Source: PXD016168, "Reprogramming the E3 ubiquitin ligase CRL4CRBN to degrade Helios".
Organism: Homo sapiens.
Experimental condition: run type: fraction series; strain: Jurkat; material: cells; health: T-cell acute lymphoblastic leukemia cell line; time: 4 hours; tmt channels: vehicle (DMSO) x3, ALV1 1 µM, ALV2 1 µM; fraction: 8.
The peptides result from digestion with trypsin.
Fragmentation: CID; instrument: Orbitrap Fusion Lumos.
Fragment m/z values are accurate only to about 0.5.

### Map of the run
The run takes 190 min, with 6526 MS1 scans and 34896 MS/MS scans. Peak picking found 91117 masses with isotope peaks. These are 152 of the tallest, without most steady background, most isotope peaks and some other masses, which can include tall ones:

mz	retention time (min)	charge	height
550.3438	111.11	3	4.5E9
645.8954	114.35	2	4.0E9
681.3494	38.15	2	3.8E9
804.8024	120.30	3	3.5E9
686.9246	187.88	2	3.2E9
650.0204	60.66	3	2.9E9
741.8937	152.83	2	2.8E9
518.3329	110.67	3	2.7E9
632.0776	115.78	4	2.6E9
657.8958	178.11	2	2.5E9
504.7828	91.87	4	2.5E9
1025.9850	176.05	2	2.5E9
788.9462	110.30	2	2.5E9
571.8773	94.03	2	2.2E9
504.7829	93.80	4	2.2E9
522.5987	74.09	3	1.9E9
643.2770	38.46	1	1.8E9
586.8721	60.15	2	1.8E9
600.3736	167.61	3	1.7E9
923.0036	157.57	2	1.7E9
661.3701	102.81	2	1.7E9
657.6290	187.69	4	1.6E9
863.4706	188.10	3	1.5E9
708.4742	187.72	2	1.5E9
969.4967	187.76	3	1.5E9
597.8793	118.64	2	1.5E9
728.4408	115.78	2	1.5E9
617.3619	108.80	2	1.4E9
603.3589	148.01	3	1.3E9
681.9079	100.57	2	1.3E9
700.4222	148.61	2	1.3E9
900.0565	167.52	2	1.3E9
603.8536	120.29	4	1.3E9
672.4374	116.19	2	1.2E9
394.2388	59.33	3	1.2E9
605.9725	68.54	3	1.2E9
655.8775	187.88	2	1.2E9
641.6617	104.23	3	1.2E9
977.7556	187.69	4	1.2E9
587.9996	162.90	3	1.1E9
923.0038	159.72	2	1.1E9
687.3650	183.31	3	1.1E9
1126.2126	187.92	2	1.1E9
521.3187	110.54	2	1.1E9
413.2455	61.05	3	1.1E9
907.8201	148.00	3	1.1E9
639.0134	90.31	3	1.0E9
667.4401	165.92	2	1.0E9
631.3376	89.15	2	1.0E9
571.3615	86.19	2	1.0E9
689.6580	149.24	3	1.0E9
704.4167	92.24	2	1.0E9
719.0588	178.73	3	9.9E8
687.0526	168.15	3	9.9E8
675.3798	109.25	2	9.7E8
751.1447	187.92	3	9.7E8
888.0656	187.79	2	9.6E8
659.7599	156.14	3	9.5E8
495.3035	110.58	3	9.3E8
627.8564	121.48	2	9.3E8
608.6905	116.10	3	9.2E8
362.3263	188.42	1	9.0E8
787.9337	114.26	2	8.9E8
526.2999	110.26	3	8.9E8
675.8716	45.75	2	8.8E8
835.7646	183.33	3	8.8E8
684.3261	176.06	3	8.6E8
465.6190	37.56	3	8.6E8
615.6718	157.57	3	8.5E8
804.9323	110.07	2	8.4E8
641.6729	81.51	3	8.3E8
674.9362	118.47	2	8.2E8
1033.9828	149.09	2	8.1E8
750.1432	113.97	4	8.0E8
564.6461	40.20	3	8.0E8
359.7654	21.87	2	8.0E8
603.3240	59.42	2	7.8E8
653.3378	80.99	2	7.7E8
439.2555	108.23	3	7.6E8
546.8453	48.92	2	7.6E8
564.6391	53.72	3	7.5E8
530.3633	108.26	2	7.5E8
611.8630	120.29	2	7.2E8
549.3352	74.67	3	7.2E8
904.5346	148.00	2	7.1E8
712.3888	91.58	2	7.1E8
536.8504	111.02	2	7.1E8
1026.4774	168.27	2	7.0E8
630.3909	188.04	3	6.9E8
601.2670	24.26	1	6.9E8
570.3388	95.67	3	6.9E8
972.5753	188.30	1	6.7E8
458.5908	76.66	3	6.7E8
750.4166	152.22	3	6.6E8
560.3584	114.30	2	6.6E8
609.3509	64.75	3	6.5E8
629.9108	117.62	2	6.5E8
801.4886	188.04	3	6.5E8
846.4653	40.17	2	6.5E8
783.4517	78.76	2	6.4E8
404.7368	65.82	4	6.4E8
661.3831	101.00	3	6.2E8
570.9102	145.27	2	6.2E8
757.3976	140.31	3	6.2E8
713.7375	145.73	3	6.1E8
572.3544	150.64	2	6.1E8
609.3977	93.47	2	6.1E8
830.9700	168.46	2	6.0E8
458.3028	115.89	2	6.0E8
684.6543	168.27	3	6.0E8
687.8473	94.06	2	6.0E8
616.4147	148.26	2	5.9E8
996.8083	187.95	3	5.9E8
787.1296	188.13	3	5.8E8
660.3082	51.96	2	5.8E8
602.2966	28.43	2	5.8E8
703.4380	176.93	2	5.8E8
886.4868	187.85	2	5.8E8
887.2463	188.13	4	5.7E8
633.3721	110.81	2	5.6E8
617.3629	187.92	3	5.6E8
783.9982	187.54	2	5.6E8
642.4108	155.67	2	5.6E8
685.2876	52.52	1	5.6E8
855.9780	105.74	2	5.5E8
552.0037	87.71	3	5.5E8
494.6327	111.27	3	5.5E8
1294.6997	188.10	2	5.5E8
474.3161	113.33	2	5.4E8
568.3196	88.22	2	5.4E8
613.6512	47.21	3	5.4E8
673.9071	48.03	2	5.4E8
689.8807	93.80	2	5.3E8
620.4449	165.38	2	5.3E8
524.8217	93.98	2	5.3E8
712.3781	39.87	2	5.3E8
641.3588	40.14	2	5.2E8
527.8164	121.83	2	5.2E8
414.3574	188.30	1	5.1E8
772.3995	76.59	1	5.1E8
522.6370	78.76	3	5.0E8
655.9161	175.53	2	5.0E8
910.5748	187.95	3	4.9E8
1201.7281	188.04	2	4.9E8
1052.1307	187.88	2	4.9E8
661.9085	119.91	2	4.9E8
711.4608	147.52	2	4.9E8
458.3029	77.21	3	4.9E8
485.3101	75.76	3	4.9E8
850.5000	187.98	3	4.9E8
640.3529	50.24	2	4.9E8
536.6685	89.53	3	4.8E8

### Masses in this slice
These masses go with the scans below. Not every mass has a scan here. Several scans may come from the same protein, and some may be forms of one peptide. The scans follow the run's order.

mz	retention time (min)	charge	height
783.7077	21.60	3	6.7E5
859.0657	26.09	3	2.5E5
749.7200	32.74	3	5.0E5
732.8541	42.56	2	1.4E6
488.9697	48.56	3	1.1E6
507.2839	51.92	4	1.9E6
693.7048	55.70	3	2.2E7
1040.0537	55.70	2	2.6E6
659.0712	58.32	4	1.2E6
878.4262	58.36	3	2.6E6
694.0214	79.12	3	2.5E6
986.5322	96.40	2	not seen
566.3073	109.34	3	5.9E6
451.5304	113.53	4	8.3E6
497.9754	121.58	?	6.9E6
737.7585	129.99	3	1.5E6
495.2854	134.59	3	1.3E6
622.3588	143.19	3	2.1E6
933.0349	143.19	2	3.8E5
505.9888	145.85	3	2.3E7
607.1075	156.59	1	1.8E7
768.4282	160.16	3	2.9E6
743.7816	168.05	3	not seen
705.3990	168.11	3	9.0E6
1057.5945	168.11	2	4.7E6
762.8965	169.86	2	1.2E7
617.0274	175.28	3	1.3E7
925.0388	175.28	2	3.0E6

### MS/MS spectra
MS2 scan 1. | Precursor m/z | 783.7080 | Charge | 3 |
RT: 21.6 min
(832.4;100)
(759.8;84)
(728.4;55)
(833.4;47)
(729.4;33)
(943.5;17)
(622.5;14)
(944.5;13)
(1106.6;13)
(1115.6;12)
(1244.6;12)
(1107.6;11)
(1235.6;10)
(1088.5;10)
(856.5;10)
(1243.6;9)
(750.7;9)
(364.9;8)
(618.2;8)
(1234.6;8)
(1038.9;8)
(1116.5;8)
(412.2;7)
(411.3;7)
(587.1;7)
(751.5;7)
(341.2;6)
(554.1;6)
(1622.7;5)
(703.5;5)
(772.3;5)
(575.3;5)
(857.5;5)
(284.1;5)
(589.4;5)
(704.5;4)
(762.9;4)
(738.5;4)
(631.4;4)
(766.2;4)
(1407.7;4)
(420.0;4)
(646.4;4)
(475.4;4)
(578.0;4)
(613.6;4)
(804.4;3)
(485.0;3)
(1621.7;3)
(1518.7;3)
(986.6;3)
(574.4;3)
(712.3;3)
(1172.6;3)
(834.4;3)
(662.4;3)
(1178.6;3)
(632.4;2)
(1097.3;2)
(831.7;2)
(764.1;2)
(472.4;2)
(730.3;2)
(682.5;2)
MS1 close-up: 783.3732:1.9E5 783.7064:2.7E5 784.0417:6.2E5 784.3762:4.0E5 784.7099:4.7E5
Ions assigned: 411.3 is y3 | 574.4 is y4 | 631.4 is y5 | 728.4 is y6 | 364.9 is y6(2+) | 856.5 is y7 | 943.5 is y8 | 472.4 is y8(2+) | 1106.6 is y9 | 1234.6 is y11 | 682.5 is y12(2+) | 759.8 is y14(2+) | 475.4 is b3 | 646.4 is b6 | 703.5 is b7 | 832.4 is b8 | 986.6 is b10 | 1115.6 is b11 | 1172.6 is b12 | 587.1 is b12(2+) | 1243.6 is b13 | 622.5 is b13(2+) | 1621.7 is b16 | 578.0 is b12-H2O(2+) | 738.5 is b15-H2O(2+) | 750.7 is y14-H2O(2+) or y14-NH3(2+) | 729.4 is y6+i | 833.4 is b8+i | 857.5 is y7+i | 1107.6 is y9+i | 1116.5 is b11+i
First choice: [TMT6plex]-SSAGGGGEPGEGAYSQPGYHVR (prob. 99%)

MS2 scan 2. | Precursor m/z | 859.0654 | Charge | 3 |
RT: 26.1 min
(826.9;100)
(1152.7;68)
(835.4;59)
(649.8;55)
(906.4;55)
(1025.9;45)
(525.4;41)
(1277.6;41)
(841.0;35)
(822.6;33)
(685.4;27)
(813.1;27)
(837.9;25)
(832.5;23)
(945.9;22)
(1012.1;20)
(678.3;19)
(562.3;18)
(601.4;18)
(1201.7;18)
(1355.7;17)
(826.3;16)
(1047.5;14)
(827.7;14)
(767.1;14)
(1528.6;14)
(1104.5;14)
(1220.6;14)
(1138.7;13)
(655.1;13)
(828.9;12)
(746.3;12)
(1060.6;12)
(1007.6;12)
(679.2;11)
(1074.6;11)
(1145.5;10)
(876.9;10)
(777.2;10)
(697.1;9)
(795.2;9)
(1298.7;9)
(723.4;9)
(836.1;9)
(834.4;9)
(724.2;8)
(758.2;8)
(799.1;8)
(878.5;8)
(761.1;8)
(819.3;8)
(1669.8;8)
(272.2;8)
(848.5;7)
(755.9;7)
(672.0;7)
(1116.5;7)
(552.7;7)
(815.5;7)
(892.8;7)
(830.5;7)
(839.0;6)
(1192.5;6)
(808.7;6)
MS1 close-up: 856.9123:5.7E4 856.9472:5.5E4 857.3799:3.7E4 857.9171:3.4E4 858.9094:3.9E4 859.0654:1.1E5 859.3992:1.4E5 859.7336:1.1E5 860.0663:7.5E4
Ions assigned: 272.2 is y2 | 525.4 is y5 | 685.4 is y6 | 822.6 is y7 | 1047.5 is y10 | 1104.5 is y11 | 552.7 is y11(2+) | 1201.7 is y12 | 601.4 is y12(2+) | 1298.7 is y13 | 649.8 is y13(2+) | 1355.7 is y14 | 678.3 is y14(2+) | 758.2 is y15(2+) | 1669.8 is y17 | 835.4 is y17(2+) | 1007.6 is y20(2+) | 672.0 is y20(3+) | 562.3 is b4 | 746.3 is b6 | 906.4 is b7 | 1060.6 is b9 | 1220.6 is b10 | 1277.6 is b11 | 1528.6 is b14 | 945.9 is b18(2+) | 1025.9 is b19(2+) | 1074.6 is b20(2+) | 1152.7 is b22(2+) | 755.9 is b14-H2O(2+) | 878.5 is a7
First choice: [TMT6plex]-ASSSPSC[Carbamidomethyl]PGC[Carbamidomethyl]GPPGPGAHC[Carbamidomethyl]PGVPR (prob. 99%)

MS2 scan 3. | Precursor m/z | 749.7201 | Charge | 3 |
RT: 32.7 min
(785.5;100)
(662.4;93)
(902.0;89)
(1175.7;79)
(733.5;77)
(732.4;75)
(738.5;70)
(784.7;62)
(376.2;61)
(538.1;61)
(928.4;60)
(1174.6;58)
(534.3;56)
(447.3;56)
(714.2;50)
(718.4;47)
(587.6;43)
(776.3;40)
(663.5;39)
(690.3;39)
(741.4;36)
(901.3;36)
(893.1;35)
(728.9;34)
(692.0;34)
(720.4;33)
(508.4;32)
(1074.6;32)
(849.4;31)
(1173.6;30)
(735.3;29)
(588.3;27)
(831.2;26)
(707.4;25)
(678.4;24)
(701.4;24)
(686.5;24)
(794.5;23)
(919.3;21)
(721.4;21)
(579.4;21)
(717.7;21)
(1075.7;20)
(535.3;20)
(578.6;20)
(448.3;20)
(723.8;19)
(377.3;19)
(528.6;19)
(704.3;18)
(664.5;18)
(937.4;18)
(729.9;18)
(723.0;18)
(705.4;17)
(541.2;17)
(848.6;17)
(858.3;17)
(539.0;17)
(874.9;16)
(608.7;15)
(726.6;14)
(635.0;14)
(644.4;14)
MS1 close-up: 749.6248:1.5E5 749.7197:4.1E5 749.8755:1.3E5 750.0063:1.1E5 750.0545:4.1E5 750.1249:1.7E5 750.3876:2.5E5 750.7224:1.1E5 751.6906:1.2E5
Ions assigned: 849.4 is b6 | 723.8 is b14(2+) | 692.0 is b20(3+) | 588.3 is b4-H2O
First choice: [TMT6plex]-M[Oxidation]AASRSAGEAGPGGSQ[Deamidated]GRVVR (prob. 60%); else [TMT6plex]-M[Oxidation]AASRSAGEAGPGGSQGRVVR picked at isotope +1 (prob. 5%)
A deamidated peptide is hard to tell from a heavier isotope of the unmodified one.

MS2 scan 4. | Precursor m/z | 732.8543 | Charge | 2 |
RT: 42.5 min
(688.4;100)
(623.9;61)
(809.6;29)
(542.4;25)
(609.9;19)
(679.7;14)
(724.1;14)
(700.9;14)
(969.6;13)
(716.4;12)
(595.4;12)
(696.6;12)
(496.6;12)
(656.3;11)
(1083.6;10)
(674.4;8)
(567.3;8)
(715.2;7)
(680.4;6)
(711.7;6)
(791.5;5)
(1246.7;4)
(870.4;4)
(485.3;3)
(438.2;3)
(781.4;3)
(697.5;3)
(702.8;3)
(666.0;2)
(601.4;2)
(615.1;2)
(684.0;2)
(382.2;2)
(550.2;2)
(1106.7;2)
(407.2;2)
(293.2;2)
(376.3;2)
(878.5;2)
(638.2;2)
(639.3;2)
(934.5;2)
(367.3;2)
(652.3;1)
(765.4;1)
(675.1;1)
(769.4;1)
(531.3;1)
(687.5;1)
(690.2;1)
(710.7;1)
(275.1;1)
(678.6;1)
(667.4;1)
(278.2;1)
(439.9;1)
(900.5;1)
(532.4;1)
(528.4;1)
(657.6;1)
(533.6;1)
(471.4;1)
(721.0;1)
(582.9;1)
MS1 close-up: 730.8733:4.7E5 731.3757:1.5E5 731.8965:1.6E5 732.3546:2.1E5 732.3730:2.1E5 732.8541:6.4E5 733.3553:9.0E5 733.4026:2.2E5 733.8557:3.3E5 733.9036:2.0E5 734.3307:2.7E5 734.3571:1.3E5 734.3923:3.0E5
Ions assigned: 382.2 is y3 | 656.3 is y5 | 870.4 is y7 | 595.4 is b3 | 696.6 is b4 | 809.6 is b5 | 485.3 is b6(2+) | 1083.6 is b7 | 542.4 is b7(2+) | 1246.7 is b8 | 623.9 is b8(2+) | 688.4 is b9(2+) | 791.5 is b5-H2O | 567.3 is a3 | 969.6 is b6 or y8 | 724.1 is prec-H2O(2+) | 697.5 is b4+i
First choice: [TMT6plex]-HEVTIC[Carbamidomethyl]NYEA (prob. 99%)

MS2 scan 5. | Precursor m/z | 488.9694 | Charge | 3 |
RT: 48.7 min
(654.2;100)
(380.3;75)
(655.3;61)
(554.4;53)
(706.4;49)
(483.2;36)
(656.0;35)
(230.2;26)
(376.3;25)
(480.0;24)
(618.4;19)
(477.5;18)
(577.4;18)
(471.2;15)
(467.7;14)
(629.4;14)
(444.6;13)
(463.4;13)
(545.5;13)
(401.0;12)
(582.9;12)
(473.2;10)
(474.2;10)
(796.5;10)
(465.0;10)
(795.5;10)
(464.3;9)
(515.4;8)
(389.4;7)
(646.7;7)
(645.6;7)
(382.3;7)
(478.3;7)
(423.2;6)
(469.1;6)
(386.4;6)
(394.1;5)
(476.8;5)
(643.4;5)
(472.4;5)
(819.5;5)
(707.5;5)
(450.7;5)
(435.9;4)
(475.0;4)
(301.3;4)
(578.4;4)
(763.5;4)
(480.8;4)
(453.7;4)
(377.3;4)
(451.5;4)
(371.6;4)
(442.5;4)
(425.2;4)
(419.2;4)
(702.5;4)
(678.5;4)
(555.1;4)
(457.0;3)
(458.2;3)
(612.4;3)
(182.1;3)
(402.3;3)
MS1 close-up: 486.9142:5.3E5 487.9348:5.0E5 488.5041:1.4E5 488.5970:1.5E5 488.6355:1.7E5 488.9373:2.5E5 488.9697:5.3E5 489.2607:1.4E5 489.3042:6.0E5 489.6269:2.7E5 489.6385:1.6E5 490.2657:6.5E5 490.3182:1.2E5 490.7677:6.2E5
Ions assigned: 376.3 is y1 | 380.3 is y4(2+) | 444.6 is y5(2+) | 582.9 is y7(2+) | 301.3 is b1 | 577.4 is b3 | 706.4 is b4 | 819.5 is b5 | 467.7 is b6(2+) | 545.5 is b7(2+) | 629.4 is y3-NH3 | 483.2 is prec-H2O(3+) | 377.3 is y1+i | 578.4 is b3+i | 707.5 is b4+i
First choice: [TMT6plex]-AYIEINRK[TMT6plex] (prob. 99%)

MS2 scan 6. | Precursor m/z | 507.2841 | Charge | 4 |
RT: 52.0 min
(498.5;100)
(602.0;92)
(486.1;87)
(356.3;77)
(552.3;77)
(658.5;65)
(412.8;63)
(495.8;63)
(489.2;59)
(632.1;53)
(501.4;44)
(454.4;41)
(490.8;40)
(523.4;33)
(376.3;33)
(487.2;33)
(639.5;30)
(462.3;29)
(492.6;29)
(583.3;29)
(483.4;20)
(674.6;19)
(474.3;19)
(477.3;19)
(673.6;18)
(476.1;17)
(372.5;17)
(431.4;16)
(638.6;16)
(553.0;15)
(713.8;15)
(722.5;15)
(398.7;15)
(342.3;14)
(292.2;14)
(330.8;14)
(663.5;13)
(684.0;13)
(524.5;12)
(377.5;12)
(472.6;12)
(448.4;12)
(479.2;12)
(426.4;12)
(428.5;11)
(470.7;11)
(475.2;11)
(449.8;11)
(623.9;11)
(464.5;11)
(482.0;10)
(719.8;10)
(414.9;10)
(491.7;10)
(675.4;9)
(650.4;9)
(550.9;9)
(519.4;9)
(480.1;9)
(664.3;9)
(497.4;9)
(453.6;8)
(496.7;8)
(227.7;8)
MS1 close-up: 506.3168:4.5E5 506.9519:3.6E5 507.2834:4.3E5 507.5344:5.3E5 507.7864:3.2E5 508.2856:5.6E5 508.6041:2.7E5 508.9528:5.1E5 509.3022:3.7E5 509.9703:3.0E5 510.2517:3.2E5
Ions assigned: 376.3 is y1 | 523.4 is y2 | 495.8 is y6(2+) | 552.3 is y7(2+) | 602.0 is y8(2+) | 658.5 is y9(2+) | 722.5 is y10(2+) | 454.4 is b2 | 356.3 is b4(2+) | 412.8 is b5(2+) | 462.3 is b6(2+) | 684.0 is b10(2+) | 583.3 is b3 or b8(2+) | 524.5 is y2+i
First choice: [TMT6plex]-SHEQLVLENSHFK[TMT6plex] (prob. 99%)

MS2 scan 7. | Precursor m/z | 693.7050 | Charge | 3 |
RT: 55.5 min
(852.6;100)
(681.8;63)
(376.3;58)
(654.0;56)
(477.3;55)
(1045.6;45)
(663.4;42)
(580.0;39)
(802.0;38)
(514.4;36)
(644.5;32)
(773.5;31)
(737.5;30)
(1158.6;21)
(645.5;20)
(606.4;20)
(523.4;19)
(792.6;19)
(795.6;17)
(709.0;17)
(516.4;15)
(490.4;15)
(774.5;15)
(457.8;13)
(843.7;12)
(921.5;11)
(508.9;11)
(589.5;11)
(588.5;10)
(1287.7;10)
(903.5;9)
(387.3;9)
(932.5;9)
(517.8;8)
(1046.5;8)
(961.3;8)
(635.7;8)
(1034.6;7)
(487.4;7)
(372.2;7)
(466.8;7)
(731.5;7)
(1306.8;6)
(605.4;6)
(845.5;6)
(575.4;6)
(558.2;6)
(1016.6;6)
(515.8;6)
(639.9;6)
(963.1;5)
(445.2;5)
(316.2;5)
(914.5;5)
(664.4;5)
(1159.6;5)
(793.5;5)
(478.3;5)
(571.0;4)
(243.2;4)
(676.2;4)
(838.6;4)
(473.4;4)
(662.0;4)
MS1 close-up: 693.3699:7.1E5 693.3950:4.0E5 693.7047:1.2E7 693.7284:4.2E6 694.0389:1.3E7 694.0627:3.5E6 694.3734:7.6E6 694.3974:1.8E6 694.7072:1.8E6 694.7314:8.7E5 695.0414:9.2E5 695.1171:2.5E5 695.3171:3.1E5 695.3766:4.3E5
Ions assigned: 376.3 is y1 | 477.3 is y2 | 606.4 is y3 | 663.4 is y4 | 792.6 is y5 | 921.5 is y6 | 1034.6 is y7 | 517.8 is y7(2+) | 445.2 is b2 | 516.4 is b3 | 731.5 is b5 | 845.5 is b6 | 932.5 is b7 | 466.8 is b7(2+) | 1045.6 is b8 | 523.4 is b8(2+) | 1158.6 is b9 | 580.0 is b9(2+) | 1287.7 is b10 | 644.5 is b10(2+) | 709.0 is b11(2+) | 737.5 is b12(2+) | 802.0 is b13(2+) | 852.6 is b14(2+) | 588.5 is y3-H2O | 589.5 is y3-NH3 | 903.5 is y6-H2O | 1016.6 is y7-H2O | 508.9 is y7-H2O(2+) | 773.5 is y12-H2O(2+) | 914.5 is b7-H2O | 457.8 is b7-H2O(2+) | 514.4 is b8-H2O(2+) | 571.0 is b9-H2O(2+) | 843.7 is b14-H2O(2+) | 316.2 is a1 | 575.4 is a4 | 478.3 is y2+i | 664.4 is y4+i | 793.5 is y5+i | 1046.5 is b8+i | 1159.6 is b9+i
First choice: [TMT6plex]-NTASQNSILEEGETK[TMT6plex] (prob. 99%)

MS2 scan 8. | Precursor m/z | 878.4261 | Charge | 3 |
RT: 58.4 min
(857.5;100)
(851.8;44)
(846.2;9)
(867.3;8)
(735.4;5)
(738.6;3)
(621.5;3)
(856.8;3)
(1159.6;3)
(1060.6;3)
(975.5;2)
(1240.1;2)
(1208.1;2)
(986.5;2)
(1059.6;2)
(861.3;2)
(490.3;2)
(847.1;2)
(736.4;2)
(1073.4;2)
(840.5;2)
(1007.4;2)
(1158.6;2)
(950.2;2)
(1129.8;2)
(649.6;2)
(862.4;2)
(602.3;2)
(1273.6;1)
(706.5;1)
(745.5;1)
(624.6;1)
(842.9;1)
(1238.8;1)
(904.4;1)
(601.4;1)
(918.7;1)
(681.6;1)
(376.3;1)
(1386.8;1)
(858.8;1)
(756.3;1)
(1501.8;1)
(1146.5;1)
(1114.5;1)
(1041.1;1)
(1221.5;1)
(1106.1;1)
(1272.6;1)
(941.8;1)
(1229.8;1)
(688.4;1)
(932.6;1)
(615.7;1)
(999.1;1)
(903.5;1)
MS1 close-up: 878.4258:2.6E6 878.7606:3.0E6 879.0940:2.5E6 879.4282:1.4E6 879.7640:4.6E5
Ions assigned: 621.5 is y3 | 735.4 is y4 | 986.5 is y6 | 738.6 is y10(2+) | 851.8 is y12(2+) | 1059.6 is b7 | 736.4 is y4+i
First choice: [TMT6plex]-LEESGWQVNNNM[Oxidation]NHNMNK[TMT6plex] (prob. 99%)

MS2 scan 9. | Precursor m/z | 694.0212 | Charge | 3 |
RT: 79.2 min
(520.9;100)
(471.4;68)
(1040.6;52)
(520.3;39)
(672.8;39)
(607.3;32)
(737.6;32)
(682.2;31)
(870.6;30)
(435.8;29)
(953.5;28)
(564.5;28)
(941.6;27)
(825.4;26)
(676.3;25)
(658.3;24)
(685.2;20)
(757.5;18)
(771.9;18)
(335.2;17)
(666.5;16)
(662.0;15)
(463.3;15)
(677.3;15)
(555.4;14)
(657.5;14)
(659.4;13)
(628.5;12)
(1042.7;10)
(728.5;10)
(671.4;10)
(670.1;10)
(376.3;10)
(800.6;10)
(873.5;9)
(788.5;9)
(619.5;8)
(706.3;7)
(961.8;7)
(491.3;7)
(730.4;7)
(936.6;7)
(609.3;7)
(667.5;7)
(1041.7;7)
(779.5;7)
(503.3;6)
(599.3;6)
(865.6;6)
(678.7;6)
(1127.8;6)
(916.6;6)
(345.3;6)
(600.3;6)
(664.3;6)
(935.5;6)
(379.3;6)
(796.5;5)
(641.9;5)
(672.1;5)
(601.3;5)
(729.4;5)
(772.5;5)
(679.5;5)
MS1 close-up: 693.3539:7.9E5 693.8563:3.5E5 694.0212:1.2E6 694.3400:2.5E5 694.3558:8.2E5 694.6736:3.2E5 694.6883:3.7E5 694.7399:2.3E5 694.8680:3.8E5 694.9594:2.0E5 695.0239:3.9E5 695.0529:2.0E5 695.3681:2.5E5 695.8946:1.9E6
Ions assigned: 335.2 is y2 | 463.3 is y3 | 520.3 is y4 | 607.3 is y5 | 825.4 is y7 | 471.4 is b2 | 757.5 is b5 | 870.6 is b6 | 435.8 is b6(2+) | 941.6 is b7 | 1127.8 is b9 | 564.5 is b9(2+) | 628.5 is b10(2+) | 737.6 is b12(2+) | 873.5 is b15(2+) | 503.3 is y4-NH3 | 676.3 is y6-H2O | 935.5 is y8-H2O | 796.5 is y15-H2O(2+) | 555.4 is b9-H2O(2+) | 619.5 is b10-H2O(2+) | 728.5 is b12-H2O(2+) | 800.6 is b14-H2O(2+) | 520.9 is y9(2+) or b8(2+) | 953.5 is y8 or b16(2+) | 1040.6 is b8 or y9
First choice: [TMT6plex]-QLNTAIAVSQMSSGQC[Carbamidomethyl]R (prob. 99%)

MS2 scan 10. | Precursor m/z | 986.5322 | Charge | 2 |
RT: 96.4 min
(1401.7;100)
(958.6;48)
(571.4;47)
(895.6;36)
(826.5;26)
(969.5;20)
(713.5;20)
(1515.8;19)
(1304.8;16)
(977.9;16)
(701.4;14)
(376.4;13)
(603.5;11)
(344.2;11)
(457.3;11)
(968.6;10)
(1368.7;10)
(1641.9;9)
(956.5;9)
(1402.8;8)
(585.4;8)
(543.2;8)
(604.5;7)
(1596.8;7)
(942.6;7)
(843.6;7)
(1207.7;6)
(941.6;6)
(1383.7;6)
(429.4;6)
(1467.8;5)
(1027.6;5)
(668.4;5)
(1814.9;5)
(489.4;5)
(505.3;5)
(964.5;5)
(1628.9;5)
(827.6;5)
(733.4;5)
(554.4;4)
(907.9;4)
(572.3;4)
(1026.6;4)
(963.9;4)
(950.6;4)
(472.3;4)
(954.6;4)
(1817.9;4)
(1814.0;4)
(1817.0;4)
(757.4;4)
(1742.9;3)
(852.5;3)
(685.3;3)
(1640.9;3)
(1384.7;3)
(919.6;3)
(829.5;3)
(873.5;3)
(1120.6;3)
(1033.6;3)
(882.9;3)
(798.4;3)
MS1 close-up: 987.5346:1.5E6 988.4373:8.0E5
Ions assigned: 376.4 is y1 | 505.3 is y2 | 733.4 is y4 | 919.6 is y5 | 1033.6 is y6 | 1120.6 is y7 | 1207.7 is y8 | 1304.8 is y9 | 1401.7 is y10 | 701.4 is y10(2+) | 1515.8 is y11 | 1628.9 is y12 | 344.2 is b1 | 457.3 is b2 | 571.4 is b3 | 668.4 is b4 | 852.5 is b6 | 1368.7 is b10 | 1467.8 is b11 | 1596.8 is b12 | 1383.7 is y10-H2O | 554.4 is b3-NH3 | 429.4 is a2 | 977.9 is prec-H2O(2+) | 572.3 is b3+i | 1402.8 is y10+i
First choice: [TMT6plex]-NLNPPSSNWEVEK[TMT6plex] (prob. 99%)

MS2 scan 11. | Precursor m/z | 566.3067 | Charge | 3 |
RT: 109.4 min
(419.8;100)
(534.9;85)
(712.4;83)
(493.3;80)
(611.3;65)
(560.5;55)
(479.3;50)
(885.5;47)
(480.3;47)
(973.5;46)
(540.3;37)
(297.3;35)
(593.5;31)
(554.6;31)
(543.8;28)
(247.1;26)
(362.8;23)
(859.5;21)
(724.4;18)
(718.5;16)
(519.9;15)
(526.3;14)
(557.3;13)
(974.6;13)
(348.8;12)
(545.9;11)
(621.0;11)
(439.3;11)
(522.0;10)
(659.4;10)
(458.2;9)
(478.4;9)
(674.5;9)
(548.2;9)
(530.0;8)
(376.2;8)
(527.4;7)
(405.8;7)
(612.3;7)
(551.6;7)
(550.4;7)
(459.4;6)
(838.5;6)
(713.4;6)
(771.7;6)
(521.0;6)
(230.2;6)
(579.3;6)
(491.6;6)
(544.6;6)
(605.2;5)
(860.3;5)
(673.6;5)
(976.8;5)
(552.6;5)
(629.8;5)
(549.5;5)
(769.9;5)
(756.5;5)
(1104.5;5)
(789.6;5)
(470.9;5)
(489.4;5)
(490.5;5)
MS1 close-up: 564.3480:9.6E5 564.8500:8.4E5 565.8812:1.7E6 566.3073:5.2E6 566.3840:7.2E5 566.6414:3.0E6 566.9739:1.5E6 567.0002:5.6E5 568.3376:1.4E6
Ions assigned: 439.3 is y3 | 540.3 is y4 | 611.3 is y5 | 712.4 is y6 | 859.5 is y7 | 973.5 is y8 | 1104.5 is y9 | 593.5 is b3 | 297.3 is b3(2+) | 724.4 is b4 | 362.8 is b4(2+) | 838.5 is b5 | 419.8 is b5(2+) | 493.3 is b6(2+) | 579.3 is b8(2+) | 629.8 is b9(2+) | 478.4 is y8-H2O(2+) | 534.9 is b7-H2O(2+) | 621.0 is b9-H2O(2+) | 543.8 is b7(2+) or y9-H2O(2+) | 560.5 is prec-H2O(3+) | 612.3 is y5+i | 713.4 is y6+i | 860.3 is y7+i | 974.6 is y8+i
First choice: [TMT6plex]-LHLMNFTATYTR (prob. 99%)

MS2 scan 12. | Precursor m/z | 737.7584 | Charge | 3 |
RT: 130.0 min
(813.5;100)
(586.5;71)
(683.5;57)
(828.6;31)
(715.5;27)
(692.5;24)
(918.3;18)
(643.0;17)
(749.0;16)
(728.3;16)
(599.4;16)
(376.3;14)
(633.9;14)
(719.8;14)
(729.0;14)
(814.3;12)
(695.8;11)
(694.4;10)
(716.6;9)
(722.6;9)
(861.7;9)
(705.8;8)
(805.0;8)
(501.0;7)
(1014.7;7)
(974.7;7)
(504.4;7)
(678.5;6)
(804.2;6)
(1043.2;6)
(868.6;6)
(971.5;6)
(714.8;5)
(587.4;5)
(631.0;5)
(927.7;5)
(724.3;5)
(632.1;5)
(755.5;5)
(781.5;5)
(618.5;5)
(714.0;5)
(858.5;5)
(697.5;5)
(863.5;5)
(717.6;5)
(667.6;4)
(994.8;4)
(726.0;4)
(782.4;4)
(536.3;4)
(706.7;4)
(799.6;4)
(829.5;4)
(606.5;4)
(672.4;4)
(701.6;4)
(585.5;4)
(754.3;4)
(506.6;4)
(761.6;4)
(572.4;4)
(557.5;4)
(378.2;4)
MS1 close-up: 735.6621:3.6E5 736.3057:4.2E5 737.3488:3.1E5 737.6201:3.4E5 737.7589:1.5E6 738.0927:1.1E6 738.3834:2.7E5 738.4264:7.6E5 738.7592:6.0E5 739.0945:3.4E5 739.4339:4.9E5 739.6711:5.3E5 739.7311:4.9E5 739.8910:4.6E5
Ions assigned: 376.3 is y1 | 586.5 is y3 | 715.5 is y4 | 828.6 is y5 | 927.7 is y6 | 1014.7 is y7 | 672.4 is y11(2+) | 729.0 is y12(2+) | 618.5 is b4 | 755.5 is b5 | 868.6 is b6 | 599.4 is b10(2+) | 643.0 is b11(2+) | 692.5 is b12(2+) | 749.0 is b13(2+) | 813.5 is b14(2+) | 697.5 is y4-H2O | 633.9 is b11-H2O(2+) | 683.5 is b12-H2O(2+) | 587.4 is y3+i | 716.6 is y4+i | 829.5 is y5+i
First choice: [TMT6plex]-MSGLHISGGQSVLEPIK[TMT6plex] (prob. 99%)

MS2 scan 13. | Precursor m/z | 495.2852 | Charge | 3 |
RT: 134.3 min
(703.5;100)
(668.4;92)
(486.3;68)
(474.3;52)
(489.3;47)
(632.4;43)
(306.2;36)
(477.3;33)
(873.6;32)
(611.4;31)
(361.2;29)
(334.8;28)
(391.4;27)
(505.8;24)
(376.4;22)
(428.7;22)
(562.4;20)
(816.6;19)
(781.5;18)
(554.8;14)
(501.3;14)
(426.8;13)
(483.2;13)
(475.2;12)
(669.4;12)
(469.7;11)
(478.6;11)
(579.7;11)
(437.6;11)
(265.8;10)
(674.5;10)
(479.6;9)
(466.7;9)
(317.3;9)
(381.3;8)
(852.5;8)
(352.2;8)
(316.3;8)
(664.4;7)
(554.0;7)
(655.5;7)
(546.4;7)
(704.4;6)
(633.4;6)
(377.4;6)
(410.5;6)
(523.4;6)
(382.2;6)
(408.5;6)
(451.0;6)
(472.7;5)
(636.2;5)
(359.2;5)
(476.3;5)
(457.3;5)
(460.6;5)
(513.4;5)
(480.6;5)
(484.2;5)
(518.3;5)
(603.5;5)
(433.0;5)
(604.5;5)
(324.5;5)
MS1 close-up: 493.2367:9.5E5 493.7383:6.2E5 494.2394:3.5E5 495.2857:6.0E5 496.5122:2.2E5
Ions assigned: 361.2 is y2 | 474.3 is y3 | 611.4 is y4 | 306.2 is y4(2+) | 668.4 is y5 | 334.8 is y5(2+) | 781.5 is y6 | 391.4 is y6(2+) | 852.5 is y7 | 426.8 is y7(2+) | 501.3 is b3 | 632.4 is b4 | 703.5 is b5 | 352.2 is b5(2+) | 816.6 is b6 | 873.6 is b7 | 437.6 is b7(2+) | 505.8 is b8(2+) | 655.5 is b10(2+) | 562.4 is b9(2+) or y10-H2O(2+) | 489.3 is prec-H2O(3+) | 475.2 is y3+i | 633.4 is b4+i | 669.4 is y5+i | 704.4 is b5+i
First choice: [TMT6plex]-LTGMALGHLWR (prob. 99%)

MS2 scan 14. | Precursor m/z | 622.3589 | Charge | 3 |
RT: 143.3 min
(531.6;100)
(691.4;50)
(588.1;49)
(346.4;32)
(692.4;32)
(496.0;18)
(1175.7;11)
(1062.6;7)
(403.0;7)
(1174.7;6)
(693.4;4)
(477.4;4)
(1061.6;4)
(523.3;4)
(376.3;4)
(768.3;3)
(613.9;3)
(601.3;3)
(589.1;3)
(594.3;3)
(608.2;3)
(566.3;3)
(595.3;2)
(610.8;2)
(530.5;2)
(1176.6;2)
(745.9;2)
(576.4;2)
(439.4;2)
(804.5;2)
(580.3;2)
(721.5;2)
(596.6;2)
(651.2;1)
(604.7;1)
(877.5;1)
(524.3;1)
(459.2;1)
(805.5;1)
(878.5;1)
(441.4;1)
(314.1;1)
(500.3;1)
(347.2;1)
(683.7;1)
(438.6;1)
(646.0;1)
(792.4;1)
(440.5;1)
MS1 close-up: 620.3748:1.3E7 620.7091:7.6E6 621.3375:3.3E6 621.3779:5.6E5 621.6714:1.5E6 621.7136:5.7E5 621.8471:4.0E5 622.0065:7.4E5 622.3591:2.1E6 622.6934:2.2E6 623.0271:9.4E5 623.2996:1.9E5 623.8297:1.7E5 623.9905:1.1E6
Ions assigned: 376.3 is y1 | 523.3 is y2 | 594.3 is y3 | 691.4 is y4 | 346.4 is y4(2+) | 403.0 is y5(2+) | 496.0 is b6(2+) | 1061.6 is b7 | 531.6 is b7(2+) | 1174.7 is b8 | 588.1 is b8(2+) | 745.9 is b11(2+) | 524.3 is y2+i
First choice: [TMT6plex]-NYQLELALPAM[Oxidation]K[TMT6plex] (prob. 99%)

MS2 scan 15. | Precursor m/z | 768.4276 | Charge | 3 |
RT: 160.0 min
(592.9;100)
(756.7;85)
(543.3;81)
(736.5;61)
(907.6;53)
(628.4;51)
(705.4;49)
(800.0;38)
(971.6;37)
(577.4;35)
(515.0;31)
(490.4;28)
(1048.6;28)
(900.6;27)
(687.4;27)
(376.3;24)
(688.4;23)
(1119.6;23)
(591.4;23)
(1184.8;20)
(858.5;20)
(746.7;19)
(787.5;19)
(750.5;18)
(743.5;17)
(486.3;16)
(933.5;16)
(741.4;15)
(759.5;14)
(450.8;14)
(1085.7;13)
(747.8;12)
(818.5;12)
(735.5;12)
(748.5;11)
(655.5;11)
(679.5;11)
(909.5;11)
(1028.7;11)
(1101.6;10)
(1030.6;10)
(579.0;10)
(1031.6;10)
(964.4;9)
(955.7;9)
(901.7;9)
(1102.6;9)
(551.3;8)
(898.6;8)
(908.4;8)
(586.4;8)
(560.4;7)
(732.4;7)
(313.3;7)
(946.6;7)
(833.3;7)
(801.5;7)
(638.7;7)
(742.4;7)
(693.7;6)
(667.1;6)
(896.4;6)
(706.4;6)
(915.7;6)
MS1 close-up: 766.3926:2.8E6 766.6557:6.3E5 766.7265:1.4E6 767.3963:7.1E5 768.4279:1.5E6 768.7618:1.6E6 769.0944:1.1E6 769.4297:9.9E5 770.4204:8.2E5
Ions assigned: 376.3 is y1 | 490.4 is y2 | 591.4 is y3 | 705.4 is y4 | 818.5 is y5 | 933.5 is y6 | 1048.6 is y7 | 1119.6 is y8 | 638.7 is y10(2+) | 667.1 is y11(2+) | 577.4 is b3 | 787.5 is b5 | 900.6 is b6 | 971.6 is b7 | 1028.7 is b8 | 515.0 is b8(2+) | 1085.7 is b9 | 543.3 is b9(2+) | 1184.8 is b10 | 592.9 is b10(2+) | 628.4 is b11(2+) | 743.5 is b13(2+) | 800.0 is b14(2+) | 907.6 is b16(2+) | 801.5 is y5-NH3 | 1030.6 is y7-H2O | 1101.6 is y8-H2O | 898.6 is b16-H2O(2+) | 964.4 is y17(2+) or b17(2+) | 706.4 is y4+i | 901.7 is b6+i
First choice: [TMT6plex]-M[Oxidation]SLPLLAGGVADDINTNK[TMT6plex] (prob. 99%)

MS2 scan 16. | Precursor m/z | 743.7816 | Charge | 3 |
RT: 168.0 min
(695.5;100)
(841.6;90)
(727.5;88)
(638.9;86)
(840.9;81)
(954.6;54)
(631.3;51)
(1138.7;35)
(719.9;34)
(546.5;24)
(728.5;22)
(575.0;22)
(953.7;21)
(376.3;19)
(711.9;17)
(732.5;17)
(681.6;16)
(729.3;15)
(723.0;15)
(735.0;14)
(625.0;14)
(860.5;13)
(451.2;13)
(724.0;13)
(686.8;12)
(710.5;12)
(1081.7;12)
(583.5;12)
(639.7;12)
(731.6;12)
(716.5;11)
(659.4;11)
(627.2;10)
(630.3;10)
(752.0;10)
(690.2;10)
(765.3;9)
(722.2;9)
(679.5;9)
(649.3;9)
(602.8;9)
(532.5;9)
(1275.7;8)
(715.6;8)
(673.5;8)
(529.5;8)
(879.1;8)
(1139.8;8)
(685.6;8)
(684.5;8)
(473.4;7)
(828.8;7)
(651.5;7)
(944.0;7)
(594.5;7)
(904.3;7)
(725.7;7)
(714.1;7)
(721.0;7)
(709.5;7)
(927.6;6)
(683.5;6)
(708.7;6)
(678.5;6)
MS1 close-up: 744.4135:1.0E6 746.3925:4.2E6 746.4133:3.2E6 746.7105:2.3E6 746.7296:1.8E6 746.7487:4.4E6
Ions assigned: 529.5 is y5 | 727.5 is y7 | 953.7 is y9 | 1081.7 is y10 | 1138.7 is y11 | 1275.7 is y12 | 944.0 is y18(2+) | 841.6 is b6 | 954.6 is b7 | 546.5 is b8(2+) | 575.0 is b9(2+) | 709.5 is y7-H2O | 532.5 is y10-H2O(2+) | 710.5 is b5-H2O | 638.9 is b10(2+) or y12(2+) | 1139.8 is y11+i
First choice: [TMT6plex]-LLGQSLLHGQLIPTTGPVR (prob. 99%)

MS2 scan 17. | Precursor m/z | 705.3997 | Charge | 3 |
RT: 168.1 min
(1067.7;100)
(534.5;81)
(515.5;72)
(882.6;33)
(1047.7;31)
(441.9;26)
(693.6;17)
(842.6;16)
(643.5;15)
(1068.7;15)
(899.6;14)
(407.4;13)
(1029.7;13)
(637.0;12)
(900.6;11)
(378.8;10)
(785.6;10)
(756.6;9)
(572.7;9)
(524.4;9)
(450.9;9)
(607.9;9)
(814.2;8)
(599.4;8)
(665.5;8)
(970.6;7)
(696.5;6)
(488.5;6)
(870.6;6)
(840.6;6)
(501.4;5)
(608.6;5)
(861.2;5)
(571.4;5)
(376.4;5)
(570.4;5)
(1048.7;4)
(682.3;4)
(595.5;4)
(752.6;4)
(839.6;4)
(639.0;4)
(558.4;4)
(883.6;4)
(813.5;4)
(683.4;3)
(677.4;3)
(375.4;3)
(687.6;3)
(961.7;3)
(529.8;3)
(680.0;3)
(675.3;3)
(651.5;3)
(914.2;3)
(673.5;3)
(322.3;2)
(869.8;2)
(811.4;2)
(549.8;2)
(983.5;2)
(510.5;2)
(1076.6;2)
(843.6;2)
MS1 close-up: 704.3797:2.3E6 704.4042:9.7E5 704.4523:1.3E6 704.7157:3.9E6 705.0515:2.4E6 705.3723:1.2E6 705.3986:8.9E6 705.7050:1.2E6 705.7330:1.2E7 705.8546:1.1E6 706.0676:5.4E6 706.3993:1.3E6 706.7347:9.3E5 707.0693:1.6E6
Ions assigned: 375.4 is y3 | 488.5 is y4 | 785.6 is y7 | 842.6 is y8 | 899.6 is y9 | 1067.7 is y11 | 534.5 is y11(2+) | 607.9 is y12(2+) | 651.5 is y13(2+) | 680.0 is y14(2+) | 643.5 is b5 | 756.6 is b6 | 378.8 is b6(2+) | 407.4 is b7(2+) | 1047.7 is b9 | 524.4 is b9(2+) | 637.0 is b12(2+) | 665.5 is b13(2+) | 814.2 is b16(2+) | 870.6 is b17(2+) | 914.2 is b18(2+) | 882.6 is b8-H2O | 1029.7 is b9-H2O | 843.6 is y8+i | 883.6 is b8-H2O+i | 1048.7 is b9+i | 1068.7 is y11+i
First choice: [TMT6plex]-ATAVALGSFPAGGPAELSLR (prob. 99%)

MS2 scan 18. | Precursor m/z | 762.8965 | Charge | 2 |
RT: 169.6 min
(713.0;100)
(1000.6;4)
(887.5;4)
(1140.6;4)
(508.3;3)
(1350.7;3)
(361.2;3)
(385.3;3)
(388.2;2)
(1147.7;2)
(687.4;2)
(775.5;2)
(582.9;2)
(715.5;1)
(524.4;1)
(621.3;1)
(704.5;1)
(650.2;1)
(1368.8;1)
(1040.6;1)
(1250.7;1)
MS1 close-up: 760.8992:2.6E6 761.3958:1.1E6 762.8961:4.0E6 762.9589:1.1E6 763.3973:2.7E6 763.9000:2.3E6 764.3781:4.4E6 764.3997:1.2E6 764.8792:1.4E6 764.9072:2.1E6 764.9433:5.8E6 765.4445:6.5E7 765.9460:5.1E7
Ions assigned: -
First choice: unassigned

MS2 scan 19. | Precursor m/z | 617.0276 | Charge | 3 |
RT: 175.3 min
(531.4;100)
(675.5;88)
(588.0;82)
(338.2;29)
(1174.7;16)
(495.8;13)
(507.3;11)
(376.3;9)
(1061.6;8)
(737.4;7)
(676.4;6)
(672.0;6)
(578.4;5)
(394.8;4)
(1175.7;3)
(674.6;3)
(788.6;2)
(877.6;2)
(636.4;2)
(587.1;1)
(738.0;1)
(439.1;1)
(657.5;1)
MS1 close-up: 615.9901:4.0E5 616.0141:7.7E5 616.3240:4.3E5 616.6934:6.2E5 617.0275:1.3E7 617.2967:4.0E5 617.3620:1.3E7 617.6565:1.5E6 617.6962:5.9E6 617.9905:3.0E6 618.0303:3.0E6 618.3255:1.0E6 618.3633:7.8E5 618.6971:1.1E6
Relative to scan 14, this peptide measures about 15.99 Da lighter. Recurring here: scan 14's b6(2+), b7, b7(2+), b8, b8(2+) and y1. Moved by the same mass, divided by the ion's charge: that scan's b11(2+) to 737.4, y3 to 578.4, y4 to 675.5, y4(2+) to 338.2, y5(2+) to 394.8.
Ions assigned: 376.3 is y1 | 578.4 is y3 | 675.5 is y4 | 338.2 is y4(2+) | 788.6 is y5 | 394.8 is y5(2+) | 877.6 is b5 | 495.8 is b6(2+) | 1061.6 is b7 | 531.4 is b7(2+) | 1174.7 is b8 | 588.0 is b8(2+) | 737.4 is b11(2+) | 507.3 is y2 or b2 | 676.4 is y4+i | 1175.7 is b8+i
First choice: [TMT6plex]-NYQLELALPAMK[TMT6plex] (prob. 99%)

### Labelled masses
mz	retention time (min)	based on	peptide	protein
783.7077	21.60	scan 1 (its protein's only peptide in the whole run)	[TMT6plex]-SSAGGGGEPGEGAYSQPGYHVR	ANKRD26 (rests on one peptide)
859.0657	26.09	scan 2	[TMT6plex]-ASSSPSC[Carbamidomethyl]PGC[Carbamidomethyl]GPPGPGAHC[Carbamidomethyl]PGVPR	NT5DC2
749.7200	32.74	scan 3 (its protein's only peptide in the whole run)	[TMT6plex]-M[Oxidation]AASRSAGEAGPGGSQ[Deamidated]GRVVR (uncertain)	NOM1, if the peptide is right (rests on one peptide)
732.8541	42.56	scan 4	[TMT6plex]-HEVTIC[Carbamidomethyl]NYEA	PITHD1
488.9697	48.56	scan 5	[TMT6plex]-AYIEINRK[TMT6plex]	ZNF638
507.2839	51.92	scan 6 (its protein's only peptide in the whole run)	[TMT6plex]-SHEQLVLENSHFK[TMT6plex]	CCDC171 (rests on one peptide)
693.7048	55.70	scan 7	[TMT6plex]-NTASQNSILEEGETK[TMT6plex]	DLGAP5
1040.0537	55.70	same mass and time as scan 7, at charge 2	[TMT6plex]-NTASQNSILEEGETK[TMT6plex]	DLGAP5
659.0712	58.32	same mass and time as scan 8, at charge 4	[TMT6plex]-LEESGWQVNNNM[Oxidation]NHNMNK[TMT6plex]	DLGAP5
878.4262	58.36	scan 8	[TMT6plex]-LEESGWQVNNNM[Oxidation]NHNMNK[TMT6plex]	DLGAP5
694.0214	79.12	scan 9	[TMT6plex]-QLNTAIAVSQMSSGQC[Carbamidomethyl]R	HIP1R
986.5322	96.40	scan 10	[TMT6plex]-NLNPPSSNWEVEK[TMT6plex]	AZI2
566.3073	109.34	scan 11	[TMT6plex]-LHLMNFTATYTR	AZI2
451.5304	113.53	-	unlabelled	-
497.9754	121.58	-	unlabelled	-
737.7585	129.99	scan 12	[TMT6plex]-MSGLHISGGQSVLEPIK[TMT6plex]	ZNF638
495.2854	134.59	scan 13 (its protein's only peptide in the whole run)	[TMT6plex]-LTGMALGHLWR	NLRC3 (rests on one peptide)
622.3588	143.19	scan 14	[TMT6plex]-NYQLELALPAM[Oxidation]K[TMT6plex]	RIGI
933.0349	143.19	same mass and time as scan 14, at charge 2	[TMT6plex]-NYQLELALPAM[Oxidation]K[TMT6plex]	RIGI
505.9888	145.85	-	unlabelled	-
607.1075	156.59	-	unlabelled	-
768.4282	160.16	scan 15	[TMT6plex]-M[Oxidation]SLPLLAGGVADDINTNK[TMT6plex]	DLGAP5
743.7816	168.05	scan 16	[TMT6plex]-LLGQSLLHGQLIPTTGPVR	RBBP6
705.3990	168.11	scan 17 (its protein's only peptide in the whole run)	[TMT6plex]-ATAVALGSFPAGGPAELSLR	SLA2 (rests on one peptide)
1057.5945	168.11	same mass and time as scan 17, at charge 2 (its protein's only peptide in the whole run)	[TMT6plex]-ATAVALGSFPAGGPAELSLR	SLA2 (rests on one peptide)
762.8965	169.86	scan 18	unlabelled	-
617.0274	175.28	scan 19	[TMT6plex]-NYQLELALPAMK[TMT6plex]	RIGI
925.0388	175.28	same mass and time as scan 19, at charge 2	[TMT6plex]-NYQLELALPAMK[TMT6plex]	RIGI

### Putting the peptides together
- Scans 5 and 12: 2 peptides of Zinc finger protein 638 (ZNF638, Q14966). These scans cover residues 293-309 and 944-951 of its 1978 residues.
- Scans 7, 8 and 15: 3 peptides of Disks large-associated protein 5 (DLGAP5, Q15398). These scans cover residues 530-547, 724-741 and 771-785 of its 846 residues.
- Scans 10 and 11: 2 peptides of 5-azacytidine-induced protein 2 (AZI2, Q9H6S1). These scans cover residues 150-162 and 273-284 of its 392 residues.